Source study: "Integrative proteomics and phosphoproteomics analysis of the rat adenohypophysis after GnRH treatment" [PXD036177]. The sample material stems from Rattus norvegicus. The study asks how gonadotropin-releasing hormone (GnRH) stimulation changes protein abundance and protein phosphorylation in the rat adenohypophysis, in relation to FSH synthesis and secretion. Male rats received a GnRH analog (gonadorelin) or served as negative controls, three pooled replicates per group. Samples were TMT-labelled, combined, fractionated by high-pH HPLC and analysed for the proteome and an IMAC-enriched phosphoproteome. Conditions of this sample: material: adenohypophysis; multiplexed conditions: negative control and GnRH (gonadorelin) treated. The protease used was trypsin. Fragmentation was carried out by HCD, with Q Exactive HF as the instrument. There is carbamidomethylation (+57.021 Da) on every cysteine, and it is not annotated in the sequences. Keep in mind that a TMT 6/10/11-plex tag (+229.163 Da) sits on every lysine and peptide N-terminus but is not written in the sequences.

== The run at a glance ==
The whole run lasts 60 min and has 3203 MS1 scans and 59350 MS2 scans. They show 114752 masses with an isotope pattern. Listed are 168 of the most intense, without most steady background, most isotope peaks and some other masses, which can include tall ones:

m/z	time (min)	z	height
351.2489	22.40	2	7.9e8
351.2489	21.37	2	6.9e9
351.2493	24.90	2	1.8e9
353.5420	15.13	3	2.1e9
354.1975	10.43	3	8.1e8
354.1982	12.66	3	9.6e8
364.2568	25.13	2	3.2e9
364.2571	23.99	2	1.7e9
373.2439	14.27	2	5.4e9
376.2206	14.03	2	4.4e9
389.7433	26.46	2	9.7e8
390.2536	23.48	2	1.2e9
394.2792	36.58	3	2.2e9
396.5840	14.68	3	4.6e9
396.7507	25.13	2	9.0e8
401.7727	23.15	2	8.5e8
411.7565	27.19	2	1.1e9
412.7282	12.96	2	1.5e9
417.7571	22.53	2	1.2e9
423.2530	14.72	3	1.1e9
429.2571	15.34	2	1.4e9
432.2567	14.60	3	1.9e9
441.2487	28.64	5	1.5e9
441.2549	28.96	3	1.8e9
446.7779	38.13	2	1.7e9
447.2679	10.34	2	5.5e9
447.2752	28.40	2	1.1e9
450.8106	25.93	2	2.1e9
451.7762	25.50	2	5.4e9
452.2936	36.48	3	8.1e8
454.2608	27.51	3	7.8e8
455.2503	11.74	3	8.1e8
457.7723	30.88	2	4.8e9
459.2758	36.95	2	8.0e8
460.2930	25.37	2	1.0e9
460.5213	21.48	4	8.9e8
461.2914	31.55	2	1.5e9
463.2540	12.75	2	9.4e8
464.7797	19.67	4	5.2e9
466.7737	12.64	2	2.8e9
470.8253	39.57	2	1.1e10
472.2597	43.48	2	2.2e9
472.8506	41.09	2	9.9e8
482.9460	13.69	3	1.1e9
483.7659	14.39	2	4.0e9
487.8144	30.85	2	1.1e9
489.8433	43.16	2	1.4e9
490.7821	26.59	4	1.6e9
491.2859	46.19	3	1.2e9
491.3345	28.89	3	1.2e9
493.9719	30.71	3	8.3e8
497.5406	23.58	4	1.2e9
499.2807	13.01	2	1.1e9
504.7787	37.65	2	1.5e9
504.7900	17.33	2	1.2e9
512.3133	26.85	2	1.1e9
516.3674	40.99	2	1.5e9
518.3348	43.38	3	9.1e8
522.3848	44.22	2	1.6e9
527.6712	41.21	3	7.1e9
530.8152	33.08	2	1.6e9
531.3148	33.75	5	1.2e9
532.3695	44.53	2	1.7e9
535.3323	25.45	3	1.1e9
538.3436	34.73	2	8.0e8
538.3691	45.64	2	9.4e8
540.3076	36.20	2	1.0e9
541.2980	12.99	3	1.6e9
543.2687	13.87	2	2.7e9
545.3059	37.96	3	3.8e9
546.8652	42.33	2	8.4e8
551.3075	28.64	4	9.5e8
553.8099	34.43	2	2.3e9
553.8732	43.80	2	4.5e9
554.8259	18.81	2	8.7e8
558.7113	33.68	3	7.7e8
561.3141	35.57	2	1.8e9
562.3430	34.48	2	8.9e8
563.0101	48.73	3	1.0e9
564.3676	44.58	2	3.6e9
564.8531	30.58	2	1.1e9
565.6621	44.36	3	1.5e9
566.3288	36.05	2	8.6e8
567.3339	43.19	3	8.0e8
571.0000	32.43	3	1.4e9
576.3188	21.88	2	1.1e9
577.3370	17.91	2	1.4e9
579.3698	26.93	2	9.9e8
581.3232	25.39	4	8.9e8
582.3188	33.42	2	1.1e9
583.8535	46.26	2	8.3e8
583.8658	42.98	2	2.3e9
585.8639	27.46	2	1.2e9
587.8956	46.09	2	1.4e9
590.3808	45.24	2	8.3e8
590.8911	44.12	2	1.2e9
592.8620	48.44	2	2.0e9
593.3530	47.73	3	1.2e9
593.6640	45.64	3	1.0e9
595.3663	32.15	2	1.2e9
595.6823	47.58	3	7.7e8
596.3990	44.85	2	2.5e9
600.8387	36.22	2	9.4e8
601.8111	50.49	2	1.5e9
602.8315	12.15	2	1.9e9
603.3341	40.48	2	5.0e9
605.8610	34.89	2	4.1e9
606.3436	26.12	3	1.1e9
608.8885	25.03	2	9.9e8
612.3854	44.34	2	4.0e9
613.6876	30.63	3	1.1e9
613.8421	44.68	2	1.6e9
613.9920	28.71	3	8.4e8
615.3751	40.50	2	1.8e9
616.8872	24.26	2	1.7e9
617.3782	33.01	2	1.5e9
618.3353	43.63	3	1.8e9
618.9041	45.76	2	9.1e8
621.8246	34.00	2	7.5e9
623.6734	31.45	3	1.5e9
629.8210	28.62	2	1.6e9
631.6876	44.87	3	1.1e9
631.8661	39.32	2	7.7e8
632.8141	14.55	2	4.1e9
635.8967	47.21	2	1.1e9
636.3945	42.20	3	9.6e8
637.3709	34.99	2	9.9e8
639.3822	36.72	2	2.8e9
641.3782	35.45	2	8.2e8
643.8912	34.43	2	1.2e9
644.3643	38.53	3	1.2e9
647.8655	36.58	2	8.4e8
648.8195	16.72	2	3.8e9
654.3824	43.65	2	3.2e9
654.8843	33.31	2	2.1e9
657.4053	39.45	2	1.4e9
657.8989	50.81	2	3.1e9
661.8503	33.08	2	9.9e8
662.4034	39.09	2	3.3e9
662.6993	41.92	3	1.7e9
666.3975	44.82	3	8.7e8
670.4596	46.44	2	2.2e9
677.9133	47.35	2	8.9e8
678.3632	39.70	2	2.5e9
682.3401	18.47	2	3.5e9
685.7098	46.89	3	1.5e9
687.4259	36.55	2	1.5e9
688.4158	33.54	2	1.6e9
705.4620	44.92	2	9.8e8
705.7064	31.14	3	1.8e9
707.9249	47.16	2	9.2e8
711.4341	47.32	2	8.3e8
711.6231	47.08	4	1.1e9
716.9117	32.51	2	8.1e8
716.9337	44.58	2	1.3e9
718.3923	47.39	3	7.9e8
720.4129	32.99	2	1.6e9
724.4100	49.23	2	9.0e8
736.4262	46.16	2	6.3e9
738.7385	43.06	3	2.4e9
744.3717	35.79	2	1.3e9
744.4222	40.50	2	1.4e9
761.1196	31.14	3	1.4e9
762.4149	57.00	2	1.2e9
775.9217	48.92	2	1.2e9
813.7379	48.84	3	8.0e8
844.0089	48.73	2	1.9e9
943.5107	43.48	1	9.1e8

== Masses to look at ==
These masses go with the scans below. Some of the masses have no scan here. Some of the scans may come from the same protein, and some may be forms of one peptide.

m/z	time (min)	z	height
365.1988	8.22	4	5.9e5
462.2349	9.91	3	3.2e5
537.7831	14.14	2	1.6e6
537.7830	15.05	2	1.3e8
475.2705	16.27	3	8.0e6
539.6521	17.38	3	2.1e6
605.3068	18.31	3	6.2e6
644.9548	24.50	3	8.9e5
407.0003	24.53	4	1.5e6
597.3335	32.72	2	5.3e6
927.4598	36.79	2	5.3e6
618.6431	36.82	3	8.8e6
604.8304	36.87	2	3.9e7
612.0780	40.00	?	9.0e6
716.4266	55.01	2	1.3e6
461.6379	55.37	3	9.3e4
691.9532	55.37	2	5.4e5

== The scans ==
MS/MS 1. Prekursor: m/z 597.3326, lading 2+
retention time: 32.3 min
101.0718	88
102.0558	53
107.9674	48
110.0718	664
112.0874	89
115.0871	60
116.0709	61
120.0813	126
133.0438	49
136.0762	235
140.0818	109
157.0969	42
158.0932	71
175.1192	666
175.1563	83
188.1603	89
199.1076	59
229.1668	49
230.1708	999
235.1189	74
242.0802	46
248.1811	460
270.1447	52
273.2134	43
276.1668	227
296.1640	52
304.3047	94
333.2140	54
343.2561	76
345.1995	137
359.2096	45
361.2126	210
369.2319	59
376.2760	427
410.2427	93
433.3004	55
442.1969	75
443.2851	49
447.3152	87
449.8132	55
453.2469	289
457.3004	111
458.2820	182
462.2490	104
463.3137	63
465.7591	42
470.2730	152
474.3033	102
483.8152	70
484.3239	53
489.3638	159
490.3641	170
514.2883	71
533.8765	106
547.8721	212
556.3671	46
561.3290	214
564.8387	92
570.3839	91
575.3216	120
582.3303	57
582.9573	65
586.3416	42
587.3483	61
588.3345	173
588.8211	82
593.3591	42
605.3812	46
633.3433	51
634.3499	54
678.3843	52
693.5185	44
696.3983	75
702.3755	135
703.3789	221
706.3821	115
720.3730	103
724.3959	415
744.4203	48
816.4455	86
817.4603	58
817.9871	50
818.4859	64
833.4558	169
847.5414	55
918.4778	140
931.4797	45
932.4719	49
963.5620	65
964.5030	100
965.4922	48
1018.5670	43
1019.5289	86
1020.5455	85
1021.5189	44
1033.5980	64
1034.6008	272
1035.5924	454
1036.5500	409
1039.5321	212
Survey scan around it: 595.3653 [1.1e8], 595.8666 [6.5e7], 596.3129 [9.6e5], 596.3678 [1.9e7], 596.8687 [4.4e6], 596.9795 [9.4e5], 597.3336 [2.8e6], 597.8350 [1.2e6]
Peak labels: 175.12 y1+, 276.17 y2+, 470.27 y4+, 633.34 y5+, 720.37 y6+, 833.46 y7+, 361.21 b1+, 474.30 b2+, 561.33 b3+, 724.40 b4+, 1019.53 b7+, 158.09 y1-NH3+, 453.25 y4-NH3+, 706.38 b4-H2O+, 333.21 a1+, 696.40 a4+, 588.33 precursor-H2O++, 588.82 precursor-NH3++, 296.16 internal PPT, 112.09 imm. R-NH3, 136.08 imm. Y, 230.17 cleaved tag
Best hit: MLSYPPTR - secure, 99%

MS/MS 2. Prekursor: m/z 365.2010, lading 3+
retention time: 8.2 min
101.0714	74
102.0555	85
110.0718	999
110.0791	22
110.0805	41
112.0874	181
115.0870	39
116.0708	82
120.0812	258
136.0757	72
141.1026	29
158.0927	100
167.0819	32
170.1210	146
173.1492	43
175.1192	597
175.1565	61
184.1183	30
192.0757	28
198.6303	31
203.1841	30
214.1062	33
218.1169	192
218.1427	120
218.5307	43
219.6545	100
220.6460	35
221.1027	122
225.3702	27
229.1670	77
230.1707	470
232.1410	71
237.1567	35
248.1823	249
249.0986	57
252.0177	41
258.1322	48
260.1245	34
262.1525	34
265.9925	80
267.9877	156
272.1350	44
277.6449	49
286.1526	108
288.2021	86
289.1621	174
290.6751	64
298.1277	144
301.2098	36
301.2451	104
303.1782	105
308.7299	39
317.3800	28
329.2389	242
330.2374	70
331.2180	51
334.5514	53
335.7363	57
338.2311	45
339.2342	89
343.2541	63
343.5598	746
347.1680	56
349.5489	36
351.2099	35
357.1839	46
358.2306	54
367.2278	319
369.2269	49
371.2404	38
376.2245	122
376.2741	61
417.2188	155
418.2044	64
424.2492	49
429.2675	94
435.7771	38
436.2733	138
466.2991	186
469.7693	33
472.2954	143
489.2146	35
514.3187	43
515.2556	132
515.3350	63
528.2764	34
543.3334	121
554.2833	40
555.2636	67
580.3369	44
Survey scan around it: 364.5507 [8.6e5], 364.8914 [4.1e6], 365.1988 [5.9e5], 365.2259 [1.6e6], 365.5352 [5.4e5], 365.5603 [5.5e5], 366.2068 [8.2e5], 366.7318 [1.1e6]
Peak labels: none made
Best hit: no peptide assigned

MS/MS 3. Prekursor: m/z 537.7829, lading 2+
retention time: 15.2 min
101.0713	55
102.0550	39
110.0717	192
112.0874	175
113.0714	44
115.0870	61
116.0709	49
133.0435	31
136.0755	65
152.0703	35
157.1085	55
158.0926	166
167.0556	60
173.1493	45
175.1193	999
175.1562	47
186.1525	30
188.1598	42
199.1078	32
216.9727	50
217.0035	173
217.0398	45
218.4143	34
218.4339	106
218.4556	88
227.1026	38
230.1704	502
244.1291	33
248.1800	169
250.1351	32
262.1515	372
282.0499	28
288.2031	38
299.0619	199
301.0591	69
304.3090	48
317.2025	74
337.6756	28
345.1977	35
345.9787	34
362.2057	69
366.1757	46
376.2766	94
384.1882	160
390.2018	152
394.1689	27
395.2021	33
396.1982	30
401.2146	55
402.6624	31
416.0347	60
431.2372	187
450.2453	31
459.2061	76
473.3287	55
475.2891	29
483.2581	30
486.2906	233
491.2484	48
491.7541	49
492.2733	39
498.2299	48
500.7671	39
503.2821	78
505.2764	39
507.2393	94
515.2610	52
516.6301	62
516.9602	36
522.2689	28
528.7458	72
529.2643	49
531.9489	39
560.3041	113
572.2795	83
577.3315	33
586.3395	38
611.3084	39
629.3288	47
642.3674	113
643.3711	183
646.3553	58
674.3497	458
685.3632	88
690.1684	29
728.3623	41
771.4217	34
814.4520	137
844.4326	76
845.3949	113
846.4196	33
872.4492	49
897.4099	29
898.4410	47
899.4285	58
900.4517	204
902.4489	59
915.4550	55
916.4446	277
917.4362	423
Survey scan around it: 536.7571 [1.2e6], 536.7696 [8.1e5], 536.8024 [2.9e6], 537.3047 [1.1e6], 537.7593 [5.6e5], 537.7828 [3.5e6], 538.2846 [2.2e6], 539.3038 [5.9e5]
Peak labels: 175.12 y1+, 401.21 y3+, 515.26 y4+, 572.28 y5+, 685.36 y6+, 390.20 b1+, 503.28 b2+, 560.30 b3+, 674.35 b4+, 900.45 b6+, 157.11 y1-H2O+, 158.09 y1-NH3+, 384.19 y3-NH3+, 498.23 y4-NH3+, 362.21 a1+, 475.29 a2+, 646.36 a4+, 872.45 a6+, 529.26 precursor-NH3++, 102.06 imm. E, 112.09 imm. R-NH3, 133.04 imm. C(cam), 230.17 cleaved tag
Best hit: CLGNPER - probable, 95%

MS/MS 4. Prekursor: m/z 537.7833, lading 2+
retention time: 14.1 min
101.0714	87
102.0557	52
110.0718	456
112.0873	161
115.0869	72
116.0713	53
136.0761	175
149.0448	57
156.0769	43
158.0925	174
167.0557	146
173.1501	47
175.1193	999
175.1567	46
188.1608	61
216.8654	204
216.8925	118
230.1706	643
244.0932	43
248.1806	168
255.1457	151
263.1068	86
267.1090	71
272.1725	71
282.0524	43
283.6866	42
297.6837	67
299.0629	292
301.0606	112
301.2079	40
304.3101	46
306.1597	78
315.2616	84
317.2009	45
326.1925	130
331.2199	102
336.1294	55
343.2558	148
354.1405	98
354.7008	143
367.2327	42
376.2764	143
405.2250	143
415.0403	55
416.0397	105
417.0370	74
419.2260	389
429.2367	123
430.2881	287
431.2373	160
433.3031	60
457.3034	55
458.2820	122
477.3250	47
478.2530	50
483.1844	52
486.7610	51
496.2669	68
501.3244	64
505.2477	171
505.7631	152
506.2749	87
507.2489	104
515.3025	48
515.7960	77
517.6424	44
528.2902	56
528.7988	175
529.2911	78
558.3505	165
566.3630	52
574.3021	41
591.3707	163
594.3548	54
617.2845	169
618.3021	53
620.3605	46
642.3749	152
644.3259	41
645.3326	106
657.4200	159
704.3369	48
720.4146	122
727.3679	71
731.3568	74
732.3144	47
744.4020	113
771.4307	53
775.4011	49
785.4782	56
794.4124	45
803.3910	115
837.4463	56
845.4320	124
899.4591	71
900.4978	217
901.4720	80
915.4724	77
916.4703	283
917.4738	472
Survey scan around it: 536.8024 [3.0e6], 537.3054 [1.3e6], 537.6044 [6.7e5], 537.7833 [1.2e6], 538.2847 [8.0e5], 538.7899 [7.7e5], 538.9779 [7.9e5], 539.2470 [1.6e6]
Peak labels: 175.12 y1+, 272.17 y2+, 617.28 y5+, 732.31 y6+, 343.26 b1+, 458.28 b2+, 803.39 b5+, 158.09 y1-NH3+, 255.15 y2-NH3+, 315.26 a1+, 430.29 a2+, 775.40 a5+, 101.07 imm. Q, 112.09 imm. R-NH3, 230.17 cleaved tag
Best hit: IDCGQPR - probable, 95%
Another precursor seems to contribute: TVAGVQDR (2+), giving 501.32 b3+, 558.35 b4+, 645.33 y6+, 744.40 y7+, 785.48 b6+, 900.50 b7+

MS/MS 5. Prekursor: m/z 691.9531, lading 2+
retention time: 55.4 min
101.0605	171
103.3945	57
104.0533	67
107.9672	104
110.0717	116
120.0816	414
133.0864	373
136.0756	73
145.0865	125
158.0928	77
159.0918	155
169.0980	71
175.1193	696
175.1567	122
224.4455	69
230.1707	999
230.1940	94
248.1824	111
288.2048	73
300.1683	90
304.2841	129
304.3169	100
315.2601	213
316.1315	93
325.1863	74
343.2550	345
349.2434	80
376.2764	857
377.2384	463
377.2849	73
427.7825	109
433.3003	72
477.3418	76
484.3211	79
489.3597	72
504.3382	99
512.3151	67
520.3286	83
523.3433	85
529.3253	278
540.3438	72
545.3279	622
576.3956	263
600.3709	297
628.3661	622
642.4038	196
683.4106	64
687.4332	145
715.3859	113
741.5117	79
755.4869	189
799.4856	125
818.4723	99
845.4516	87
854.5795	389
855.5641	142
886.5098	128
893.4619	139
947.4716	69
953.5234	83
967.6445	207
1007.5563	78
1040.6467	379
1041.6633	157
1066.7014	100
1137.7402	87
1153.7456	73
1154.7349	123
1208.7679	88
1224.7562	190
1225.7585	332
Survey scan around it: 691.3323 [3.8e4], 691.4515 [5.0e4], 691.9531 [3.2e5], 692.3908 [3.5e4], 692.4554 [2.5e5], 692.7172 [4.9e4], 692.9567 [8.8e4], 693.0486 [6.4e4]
Peak labels: 175.12 y1+, 741.51 y7+, 854.58 y8+, 1040.65 y10+, 343.26 b1+, 529.33 b3+, 642.40 b4+, 755.49 b5+, 967.64 b7+, 1066.70 b8+, 1137.74 b9+, 1208.77 b10+, 158.09 y1-NH3+, 300.17 y3-NH3+, 512.32 y5-NH3+, 315.26 a1+, 230.17 cleaved tag
Best hit: IGEILVLVAAR - secure, 99%

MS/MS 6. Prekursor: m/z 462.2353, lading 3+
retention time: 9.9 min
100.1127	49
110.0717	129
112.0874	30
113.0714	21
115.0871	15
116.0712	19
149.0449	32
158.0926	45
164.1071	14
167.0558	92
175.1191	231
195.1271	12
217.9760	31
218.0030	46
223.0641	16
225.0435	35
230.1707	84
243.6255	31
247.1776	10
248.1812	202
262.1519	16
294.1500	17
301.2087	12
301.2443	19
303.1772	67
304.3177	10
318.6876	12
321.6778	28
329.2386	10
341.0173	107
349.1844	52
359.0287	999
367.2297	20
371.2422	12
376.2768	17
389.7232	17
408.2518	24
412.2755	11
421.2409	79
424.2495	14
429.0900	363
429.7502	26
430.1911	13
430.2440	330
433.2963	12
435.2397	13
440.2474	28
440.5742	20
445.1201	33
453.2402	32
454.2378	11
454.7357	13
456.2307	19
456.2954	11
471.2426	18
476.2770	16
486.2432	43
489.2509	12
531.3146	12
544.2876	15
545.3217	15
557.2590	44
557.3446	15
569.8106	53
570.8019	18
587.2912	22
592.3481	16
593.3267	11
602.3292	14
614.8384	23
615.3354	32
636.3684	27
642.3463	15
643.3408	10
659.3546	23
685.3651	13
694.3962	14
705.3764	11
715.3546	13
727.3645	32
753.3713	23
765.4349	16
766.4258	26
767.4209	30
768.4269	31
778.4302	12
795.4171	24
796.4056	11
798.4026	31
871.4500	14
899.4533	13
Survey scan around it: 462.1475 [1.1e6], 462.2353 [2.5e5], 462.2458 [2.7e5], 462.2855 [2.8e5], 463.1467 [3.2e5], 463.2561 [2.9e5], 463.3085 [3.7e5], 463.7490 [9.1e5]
Peak labels: none made
Best hit: unassigned

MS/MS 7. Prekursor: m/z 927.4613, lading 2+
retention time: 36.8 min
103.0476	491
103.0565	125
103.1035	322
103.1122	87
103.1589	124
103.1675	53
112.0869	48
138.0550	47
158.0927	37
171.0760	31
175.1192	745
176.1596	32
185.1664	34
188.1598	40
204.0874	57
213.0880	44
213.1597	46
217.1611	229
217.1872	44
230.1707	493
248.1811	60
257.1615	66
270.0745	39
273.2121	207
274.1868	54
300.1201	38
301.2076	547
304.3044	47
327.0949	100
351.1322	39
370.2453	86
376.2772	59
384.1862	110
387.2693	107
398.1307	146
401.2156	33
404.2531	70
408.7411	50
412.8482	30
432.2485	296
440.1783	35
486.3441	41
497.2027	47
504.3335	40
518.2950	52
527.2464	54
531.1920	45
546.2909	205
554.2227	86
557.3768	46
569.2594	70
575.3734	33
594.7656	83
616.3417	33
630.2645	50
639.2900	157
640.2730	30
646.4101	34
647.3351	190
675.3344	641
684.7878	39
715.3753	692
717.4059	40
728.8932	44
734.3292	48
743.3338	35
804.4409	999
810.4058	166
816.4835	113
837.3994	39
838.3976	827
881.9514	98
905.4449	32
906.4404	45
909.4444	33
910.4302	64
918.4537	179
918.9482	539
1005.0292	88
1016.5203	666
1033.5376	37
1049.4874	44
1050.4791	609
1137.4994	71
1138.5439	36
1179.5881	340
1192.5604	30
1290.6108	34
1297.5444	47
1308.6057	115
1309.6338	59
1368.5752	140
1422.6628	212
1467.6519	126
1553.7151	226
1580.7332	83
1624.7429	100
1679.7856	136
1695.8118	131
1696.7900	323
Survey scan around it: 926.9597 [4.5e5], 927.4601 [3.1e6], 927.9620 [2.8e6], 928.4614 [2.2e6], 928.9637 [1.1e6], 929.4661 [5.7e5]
Peak labels: 175.12 y1+, 274.19 y2+, 387.27 y3+, 486.34 y4+, 557.38 y5+, 717.41 y6+, 804.44 y7+, 1016.52 y9+, 1179.59 y10+, 1308.61 y11+, 1422.66 y12+, 1553.72 y13+, 301.21 b1+, 432.25 b2+, 546.29 b3+, 675.33 b4+, 838.40 b5+, 1050.48 b7+, 1137.50 b8+, 1297.54 b9+, 1368.58 b10+, 1467.65 b11+, 1580.73 b12+, 1679.79 b13+, 158.09 y1-NH3+, 257.16 y2-NH3+, 370.25 y3-NH3+, 1290.61 y11-H2O+, 273.21 a1+, 404.25 a2+, 518.30 a3+, 647.34 a4+, 810.41 a5+, 918.45 precursor-H2O++, 918.95 precursor-NH3++, 185.17 internal VL-CO, 213.09 internal PD, 213.16 internal VL, 300.12 internal PDS, 112.09 imm. R-NH3, 230.17 cleaved tag
Best hit: AMNEYPDSCAVLVR - secure, 99%

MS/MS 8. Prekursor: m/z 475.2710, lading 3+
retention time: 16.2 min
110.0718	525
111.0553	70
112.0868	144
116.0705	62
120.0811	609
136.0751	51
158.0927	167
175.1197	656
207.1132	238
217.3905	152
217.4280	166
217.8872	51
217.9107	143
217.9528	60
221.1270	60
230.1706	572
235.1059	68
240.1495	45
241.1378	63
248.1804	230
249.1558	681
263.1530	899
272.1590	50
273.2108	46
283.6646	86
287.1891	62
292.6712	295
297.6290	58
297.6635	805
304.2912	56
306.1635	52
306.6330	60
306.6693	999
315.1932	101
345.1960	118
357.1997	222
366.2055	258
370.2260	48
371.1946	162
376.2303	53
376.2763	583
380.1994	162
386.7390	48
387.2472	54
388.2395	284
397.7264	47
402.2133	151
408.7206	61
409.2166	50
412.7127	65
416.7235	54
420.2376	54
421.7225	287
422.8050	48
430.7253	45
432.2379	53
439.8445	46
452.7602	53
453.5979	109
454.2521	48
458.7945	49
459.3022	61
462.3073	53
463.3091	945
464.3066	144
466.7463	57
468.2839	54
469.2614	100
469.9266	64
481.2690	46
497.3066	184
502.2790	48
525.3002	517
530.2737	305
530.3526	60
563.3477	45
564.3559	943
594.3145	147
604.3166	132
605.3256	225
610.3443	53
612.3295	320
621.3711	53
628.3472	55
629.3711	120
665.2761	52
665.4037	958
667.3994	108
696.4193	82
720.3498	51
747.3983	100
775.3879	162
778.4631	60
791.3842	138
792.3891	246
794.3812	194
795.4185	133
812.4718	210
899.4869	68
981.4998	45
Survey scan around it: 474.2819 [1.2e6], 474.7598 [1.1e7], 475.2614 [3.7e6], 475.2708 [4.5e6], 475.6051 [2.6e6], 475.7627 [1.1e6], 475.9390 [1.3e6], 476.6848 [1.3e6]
Peak labels: 376.28 y1+, 463.31 y2+, 564.36 y3+, 665.40 y4+, 812.47 y5+, 287.19 b1+, 388.24 b2+, 525.30 b3+, 263.15 b3++, 612.33 b4+, 306.67 b4++, 380.20 b5++, 430.73 b6++, 370.23 b2-H2O+, 594.31 b4-H2O+, 297.66 b4-H2O++, 371.19 b5-H2O++, 421.72 b6-H2O++, 497.31 a3+, 469.26 precursor-H2O+++, 207.11 internal SF-CO, 235.11 internal SF, 110.07 imm. H, 120.08 imm. F, 230.17 cleaved tag
Best hit: GTHSFTTSK - secure, 99%

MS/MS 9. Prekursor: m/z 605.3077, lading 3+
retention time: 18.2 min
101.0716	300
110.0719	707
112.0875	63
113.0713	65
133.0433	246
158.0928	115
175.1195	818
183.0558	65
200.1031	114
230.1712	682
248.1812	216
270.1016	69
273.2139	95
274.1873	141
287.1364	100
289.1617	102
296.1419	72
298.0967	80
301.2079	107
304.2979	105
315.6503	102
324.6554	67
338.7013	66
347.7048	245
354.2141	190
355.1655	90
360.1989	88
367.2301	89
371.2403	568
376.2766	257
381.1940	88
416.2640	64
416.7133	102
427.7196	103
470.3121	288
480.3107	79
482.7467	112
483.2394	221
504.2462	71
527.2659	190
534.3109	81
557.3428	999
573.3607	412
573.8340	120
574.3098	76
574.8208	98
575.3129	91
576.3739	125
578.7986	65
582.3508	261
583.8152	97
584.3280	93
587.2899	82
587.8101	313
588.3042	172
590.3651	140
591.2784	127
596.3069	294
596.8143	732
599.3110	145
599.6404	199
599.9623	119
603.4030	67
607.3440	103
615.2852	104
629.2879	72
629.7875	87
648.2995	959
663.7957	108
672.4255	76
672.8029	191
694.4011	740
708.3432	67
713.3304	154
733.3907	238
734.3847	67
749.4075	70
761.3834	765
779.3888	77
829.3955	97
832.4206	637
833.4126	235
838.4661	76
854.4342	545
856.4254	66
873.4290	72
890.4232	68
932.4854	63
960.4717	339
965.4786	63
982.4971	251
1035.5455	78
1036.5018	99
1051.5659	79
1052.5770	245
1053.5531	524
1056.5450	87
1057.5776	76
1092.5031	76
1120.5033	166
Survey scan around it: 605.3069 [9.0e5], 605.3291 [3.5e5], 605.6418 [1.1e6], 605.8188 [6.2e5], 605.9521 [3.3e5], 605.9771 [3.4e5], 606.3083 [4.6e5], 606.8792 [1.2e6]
Peak labels: 175.12 y1+, 274.19 y2+, 371.24 y3+, 470.31 y4+, 557.34 y5+, 694.40 y6+, 347.70 y6++, 854.43 y7+, 427.72 y7++, 982.50 y8+, 527.27 y9++, 583.82 y10++, 504.25 b2+, 591.28 b3+, 648.30 b4+, 761.38 b5+, 832.42 b6+, 960.47 b7+, 1120.50 b8+, 629.29 b9++, 672.80 b10++, 158.09 y1-NH3+, 354.21 y3-NH3+, 338.70 y6-H2O++, 482.75 y8-H2O++, 483.24 y8-NH3++, 1036.50 y9-NH3+, 663.80 b10-H2O++, 713.33 b11-H2O++, 733.39 a5+, 932.49 a7+, 599.31 precursor-H2O+++, 200.10 internal AQ, 270.10 internal CH-CO, 298.10 internal CH, 101.07 imm. Q, 110.07 imm. H, 112.09 imm. R-NH3, 133.04 imm. C(cam), 230.17 cleaved tag, 599.64 precursor-H2O+++ M+1, 629.79 b9++ M+1
Best hit: CNSGLAQCHSVPVR - secure, 99%

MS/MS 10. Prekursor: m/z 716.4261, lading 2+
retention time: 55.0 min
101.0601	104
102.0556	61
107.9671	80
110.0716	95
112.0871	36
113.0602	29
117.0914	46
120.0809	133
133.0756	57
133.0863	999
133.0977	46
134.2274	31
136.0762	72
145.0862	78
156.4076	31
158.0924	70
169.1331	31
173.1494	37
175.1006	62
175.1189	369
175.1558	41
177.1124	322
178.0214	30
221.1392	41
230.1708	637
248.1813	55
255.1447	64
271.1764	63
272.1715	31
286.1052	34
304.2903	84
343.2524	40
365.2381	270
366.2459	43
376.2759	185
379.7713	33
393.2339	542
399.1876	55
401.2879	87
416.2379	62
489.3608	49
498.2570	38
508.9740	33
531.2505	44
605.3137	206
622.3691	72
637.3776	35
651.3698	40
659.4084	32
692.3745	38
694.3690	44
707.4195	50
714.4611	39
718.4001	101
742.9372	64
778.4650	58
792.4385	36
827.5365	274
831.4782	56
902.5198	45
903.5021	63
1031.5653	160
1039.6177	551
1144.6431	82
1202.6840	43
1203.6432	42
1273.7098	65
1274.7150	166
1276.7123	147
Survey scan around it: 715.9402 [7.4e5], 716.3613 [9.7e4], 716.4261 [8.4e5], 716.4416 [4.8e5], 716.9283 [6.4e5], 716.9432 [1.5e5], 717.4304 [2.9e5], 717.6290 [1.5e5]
Peak labels: 175.12 y1+, 401.29 y3+, 827.54 y7+, 1039.62 y9+, 393.23 b1+, 605.31 b3+, 718.40 b4+, 831.48 b5+, 902.52 b6+, 1031.57 b7+, 1144.64 b8+, 158.09 y1-NH3+, 271.18 y2-NH3+, 365.24 a1+, 707.42 precursor-H2O++, 102.06 imm. E, 112.09 imm. R-NH3, 136.08 imm. Y, 230.17 cleaved tag
Best hit: YPDLIAELLR - secure, 99%

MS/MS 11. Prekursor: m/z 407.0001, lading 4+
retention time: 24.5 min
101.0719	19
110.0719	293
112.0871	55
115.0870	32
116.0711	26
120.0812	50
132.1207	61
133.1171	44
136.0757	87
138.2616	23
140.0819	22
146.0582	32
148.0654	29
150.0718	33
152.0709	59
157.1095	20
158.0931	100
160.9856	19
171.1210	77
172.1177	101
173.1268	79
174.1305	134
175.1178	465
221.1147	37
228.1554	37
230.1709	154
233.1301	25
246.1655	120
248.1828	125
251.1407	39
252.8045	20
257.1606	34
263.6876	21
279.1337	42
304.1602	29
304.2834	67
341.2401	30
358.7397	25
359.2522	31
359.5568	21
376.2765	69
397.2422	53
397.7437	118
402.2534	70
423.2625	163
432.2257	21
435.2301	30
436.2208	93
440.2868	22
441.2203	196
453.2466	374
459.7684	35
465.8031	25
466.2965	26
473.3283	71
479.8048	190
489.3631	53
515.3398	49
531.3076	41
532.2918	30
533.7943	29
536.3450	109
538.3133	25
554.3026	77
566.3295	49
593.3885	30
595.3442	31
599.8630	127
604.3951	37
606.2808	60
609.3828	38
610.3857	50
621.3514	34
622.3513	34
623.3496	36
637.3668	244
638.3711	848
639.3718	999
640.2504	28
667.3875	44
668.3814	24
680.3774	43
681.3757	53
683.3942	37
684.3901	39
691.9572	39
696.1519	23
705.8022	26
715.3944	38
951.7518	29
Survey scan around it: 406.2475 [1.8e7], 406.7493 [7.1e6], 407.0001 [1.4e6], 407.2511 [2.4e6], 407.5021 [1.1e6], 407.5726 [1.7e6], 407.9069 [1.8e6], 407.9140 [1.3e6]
Peak labels: 175.12 y1+, 304.16 y2+, 441.22 y3+, 221.11 y3++, 554.30 y4+, 667.39 y5+, 358.74 b2++, 423.26 b3++, 479.80 b4++, 536.35 b5++, 157.11 y1-H2O+, 158.09 y1-NH3+, 110.07 imm. H, 112.09 imm. R-NH3, 230.17 cleaved tag
Best hit: EKELLIHER - secure, 99%

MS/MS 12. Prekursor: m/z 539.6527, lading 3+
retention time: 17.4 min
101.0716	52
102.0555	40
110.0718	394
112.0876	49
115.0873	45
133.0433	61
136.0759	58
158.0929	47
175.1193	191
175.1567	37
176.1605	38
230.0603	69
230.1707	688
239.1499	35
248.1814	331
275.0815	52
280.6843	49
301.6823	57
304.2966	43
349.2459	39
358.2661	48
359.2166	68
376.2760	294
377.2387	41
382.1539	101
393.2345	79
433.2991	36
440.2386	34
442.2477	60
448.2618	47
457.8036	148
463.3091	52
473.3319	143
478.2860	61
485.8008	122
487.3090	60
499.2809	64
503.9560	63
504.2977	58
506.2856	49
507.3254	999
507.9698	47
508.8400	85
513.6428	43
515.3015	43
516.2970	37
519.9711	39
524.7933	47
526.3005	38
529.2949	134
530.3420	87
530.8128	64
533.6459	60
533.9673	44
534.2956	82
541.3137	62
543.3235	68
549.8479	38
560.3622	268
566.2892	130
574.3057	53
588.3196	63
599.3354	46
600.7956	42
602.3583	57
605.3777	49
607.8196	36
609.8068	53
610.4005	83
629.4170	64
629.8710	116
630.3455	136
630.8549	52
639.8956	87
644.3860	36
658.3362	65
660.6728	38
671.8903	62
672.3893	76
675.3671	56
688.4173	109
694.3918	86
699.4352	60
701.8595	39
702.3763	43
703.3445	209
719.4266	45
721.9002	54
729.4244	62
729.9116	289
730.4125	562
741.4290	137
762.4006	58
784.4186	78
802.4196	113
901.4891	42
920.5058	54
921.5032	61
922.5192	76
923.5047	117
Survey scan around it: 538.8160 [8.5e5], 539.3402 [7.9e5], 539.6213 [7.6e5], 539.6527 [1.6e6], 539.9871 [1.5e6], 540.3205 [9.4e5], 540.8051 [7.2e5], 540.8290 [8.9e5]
Peak labels: 376.28 y1+, 463.31 y2+, 560.36 y3+, 280.68 y3++, 457.80 y6++, 629.87 y9++, 359.22 b1+, 574.31 b3+, 703.34 b4+, 802.42 b5+, 901.49 b6+, 529.29 b7++, 358.27 y1-H2O+, 699.44 y4-NH3+, 533.65 precursor-H2O+++, 101.07 imm. Q, 102.06 imm. E, 112.09 imm. R-NH3, 230.17 cleaved tag
Best hit: ESQEVVRPSK - secure, 99%

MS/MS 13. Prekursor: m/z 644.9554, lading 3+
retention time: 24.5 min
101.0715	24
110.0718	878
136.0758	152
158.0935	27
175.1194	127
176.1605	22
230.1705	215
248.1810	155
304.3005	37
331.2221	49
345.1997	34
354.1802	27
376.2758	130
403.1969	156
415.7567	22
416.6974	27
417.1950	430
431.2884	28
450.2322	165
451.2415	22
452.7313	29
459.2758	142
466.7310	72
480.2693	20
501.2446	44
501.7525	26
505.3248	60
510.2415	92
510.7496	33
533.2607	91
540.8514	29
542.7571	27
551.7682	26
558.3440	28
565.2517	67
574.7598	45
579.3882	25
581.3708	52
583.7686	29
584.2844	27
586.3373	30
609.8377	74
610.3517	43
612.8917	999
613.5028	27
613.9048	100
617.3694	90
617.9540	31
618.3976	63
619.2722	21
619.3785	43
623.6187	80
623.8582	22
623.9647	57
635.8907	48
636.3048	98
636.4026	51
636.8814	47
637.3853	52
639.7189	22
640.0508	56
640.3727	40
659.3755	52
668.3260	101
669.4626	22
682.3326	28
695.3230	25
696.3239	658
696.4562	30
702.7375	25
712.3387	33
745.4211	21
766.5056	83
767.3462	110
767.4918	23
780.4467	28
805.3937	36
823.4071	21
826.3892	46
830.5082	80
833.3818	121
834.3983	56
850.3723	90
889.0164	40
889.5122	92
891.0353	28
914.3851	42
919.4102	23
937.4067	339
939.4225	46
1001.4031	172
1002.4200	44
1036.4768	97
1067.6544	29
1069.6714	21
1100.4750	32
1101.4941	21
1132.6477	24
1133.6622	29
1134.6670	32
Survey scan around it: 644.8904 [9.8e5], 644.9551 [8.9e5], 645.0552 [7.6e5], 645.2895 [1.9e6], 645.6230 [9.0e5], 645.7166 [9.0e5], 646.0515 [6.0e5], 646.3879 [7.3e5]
Peak labels: 175.12 y1+, 450.23 y4+, 565.25 y5+, 636.30 y6+, 767.35 y7+, 914.39 y8+, 1001.40 y9+, 1100.48 y10+, 619.27 y11++, 345.20 b1+, 533.26 b3+, 696.32 b4+, 833.38 b5+, 417.20 b5++, 466.73 b6++, 510.24 b7++, 583.77 b8++, 158.09 y1-NH3+, 850.37 y8-CH4SO+, 937.41 y9-CH4SO+, 1036.48 y10-CH4SO+, 501.24 b7-H2O++, 574.76 b8-H2O++, 668.33 a4+, 805.39 a5+, 623.62 precursor-CH4SO+++, 110.07 imm. H, 136.08 imm. Y, 230.17 cleaved tag
Best hit: DMGYHVSM(ox)MADSTSR - probable, 95%

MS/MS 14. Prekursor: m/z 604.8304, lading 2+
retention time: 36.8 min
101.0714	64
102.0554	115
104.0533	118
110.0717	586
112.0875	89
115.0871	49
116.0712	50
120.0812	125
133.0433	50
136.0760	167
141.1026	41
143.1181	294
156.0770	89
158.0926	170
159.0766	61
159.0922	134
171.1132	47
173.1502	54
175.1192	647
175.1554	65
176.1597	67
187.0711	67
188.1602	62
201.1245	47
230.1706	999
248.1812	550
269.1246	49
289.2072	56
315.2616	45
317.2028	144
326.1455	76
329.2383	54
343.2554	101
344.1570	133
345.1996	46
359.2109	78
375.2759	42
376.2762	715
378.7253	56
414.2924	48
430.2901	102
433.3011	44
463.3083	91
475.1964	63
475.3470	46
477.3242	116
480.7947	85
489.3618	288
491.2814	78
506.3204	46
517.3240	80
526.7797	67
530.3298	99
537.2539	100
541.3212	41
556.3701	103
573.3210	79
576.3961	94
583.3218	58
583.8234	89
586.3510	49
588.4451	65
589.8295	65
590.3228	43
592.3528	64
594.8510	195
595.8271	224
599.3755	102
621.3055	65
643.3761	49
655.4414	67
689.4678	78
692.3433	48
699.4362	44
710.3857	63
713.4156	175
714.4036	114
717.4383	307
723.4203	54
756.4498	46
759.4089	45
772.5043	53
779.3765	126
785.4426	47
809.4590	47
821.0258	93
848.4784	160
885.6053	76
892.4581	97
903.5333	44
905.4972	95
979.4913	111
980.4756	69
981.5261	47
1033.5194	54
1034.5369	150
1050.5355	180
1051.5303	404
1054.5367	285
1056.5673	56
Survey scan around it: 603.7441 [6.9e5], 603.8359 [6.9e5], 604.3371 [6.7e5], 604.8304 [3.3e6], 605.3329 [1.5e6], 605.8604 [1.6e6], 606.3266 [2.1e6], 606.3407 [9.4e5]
Peak labels: 175.12 y1+, 692.34 y6+, 779.38 y7+, 892.46 y8+, 317.20 b1+, 430.29 b2+, 517.32 b3+, 717.44 b5+, 848.48 b6+, 905.50 b7+, 1034.54 b8+, 158.09 y1-NH3+, 344.16 y3-NH3+, 475.20 y4-NH3+, 586.35 b4-H2O+, 699.44 b5-H2O+, 289.21 a1+, 595.83 precursor-H2O++, 102.06 imm. E, 104.05 imm. M, 112.09 imm. R-NH3, 230.17 cleaved tag
Best hit: SLSSLMGER - secure, 99%

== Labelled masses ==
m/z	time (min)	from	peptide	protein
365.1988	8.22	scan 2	unknown	-
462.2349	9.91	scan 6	unknown	-
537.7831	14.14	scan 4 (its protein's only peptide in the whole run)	IDCGQPR	Setmar (rests on one peptide)
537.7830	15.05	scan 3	CLGNPER	Atp6v1a
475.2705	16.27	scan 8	GTHSFTTSK	Plat
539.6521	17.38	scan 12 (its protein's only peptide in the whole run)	ESQEVVRPSK	Nes (rests on one peptide)
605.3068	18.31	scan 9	CNSGLAQCHSVPVR	Plat
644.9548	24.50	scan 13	DMGYHVSM(ox)MADSTSR	Atp6v1a
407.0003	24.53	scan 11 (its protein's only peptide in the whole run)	EKELLIHER	Otulin (rests on one peptide)
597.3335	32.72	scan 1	MLSYPPTR	Slc2a13
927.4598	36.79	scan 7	AMNEYPDSCAVLVR	Apip
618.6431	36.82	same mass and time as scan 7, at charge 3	AMNEYPDSCAVLVR	Apip
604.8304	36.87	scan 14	SLSSLMGER	Slc2a13
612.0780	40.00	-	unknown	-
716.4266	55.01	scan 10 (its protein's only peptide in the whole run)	YPDLIAELLR	Dpep1 (rests on one peptide)
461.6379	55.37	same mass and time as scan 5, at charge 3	IGEILVLVAAR	Prpf6
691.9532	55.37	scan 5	IGEILVLVAAR	Prpf6

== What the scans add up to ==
- Scans 1 and 14: 2 peptides of Proton myo-inositol cotransporter (Slc2a13, Q921A2). These scans cover residues 15-23 and 305-312 of its 637 residues.
- Scans 3 and 13: 2 peptides of V-type proton ATPase catalytic subunit A (Atp6v1a, A0A1W2Q641). These scans cover residues 385-399 and 440-446 of its 663 residues.
- Scans 8 and 9: 2 peptides of Tissue-type plasminogen activator (Plat, P19637). These scans cover residues 68-81 and 223-231 of its 559 residues.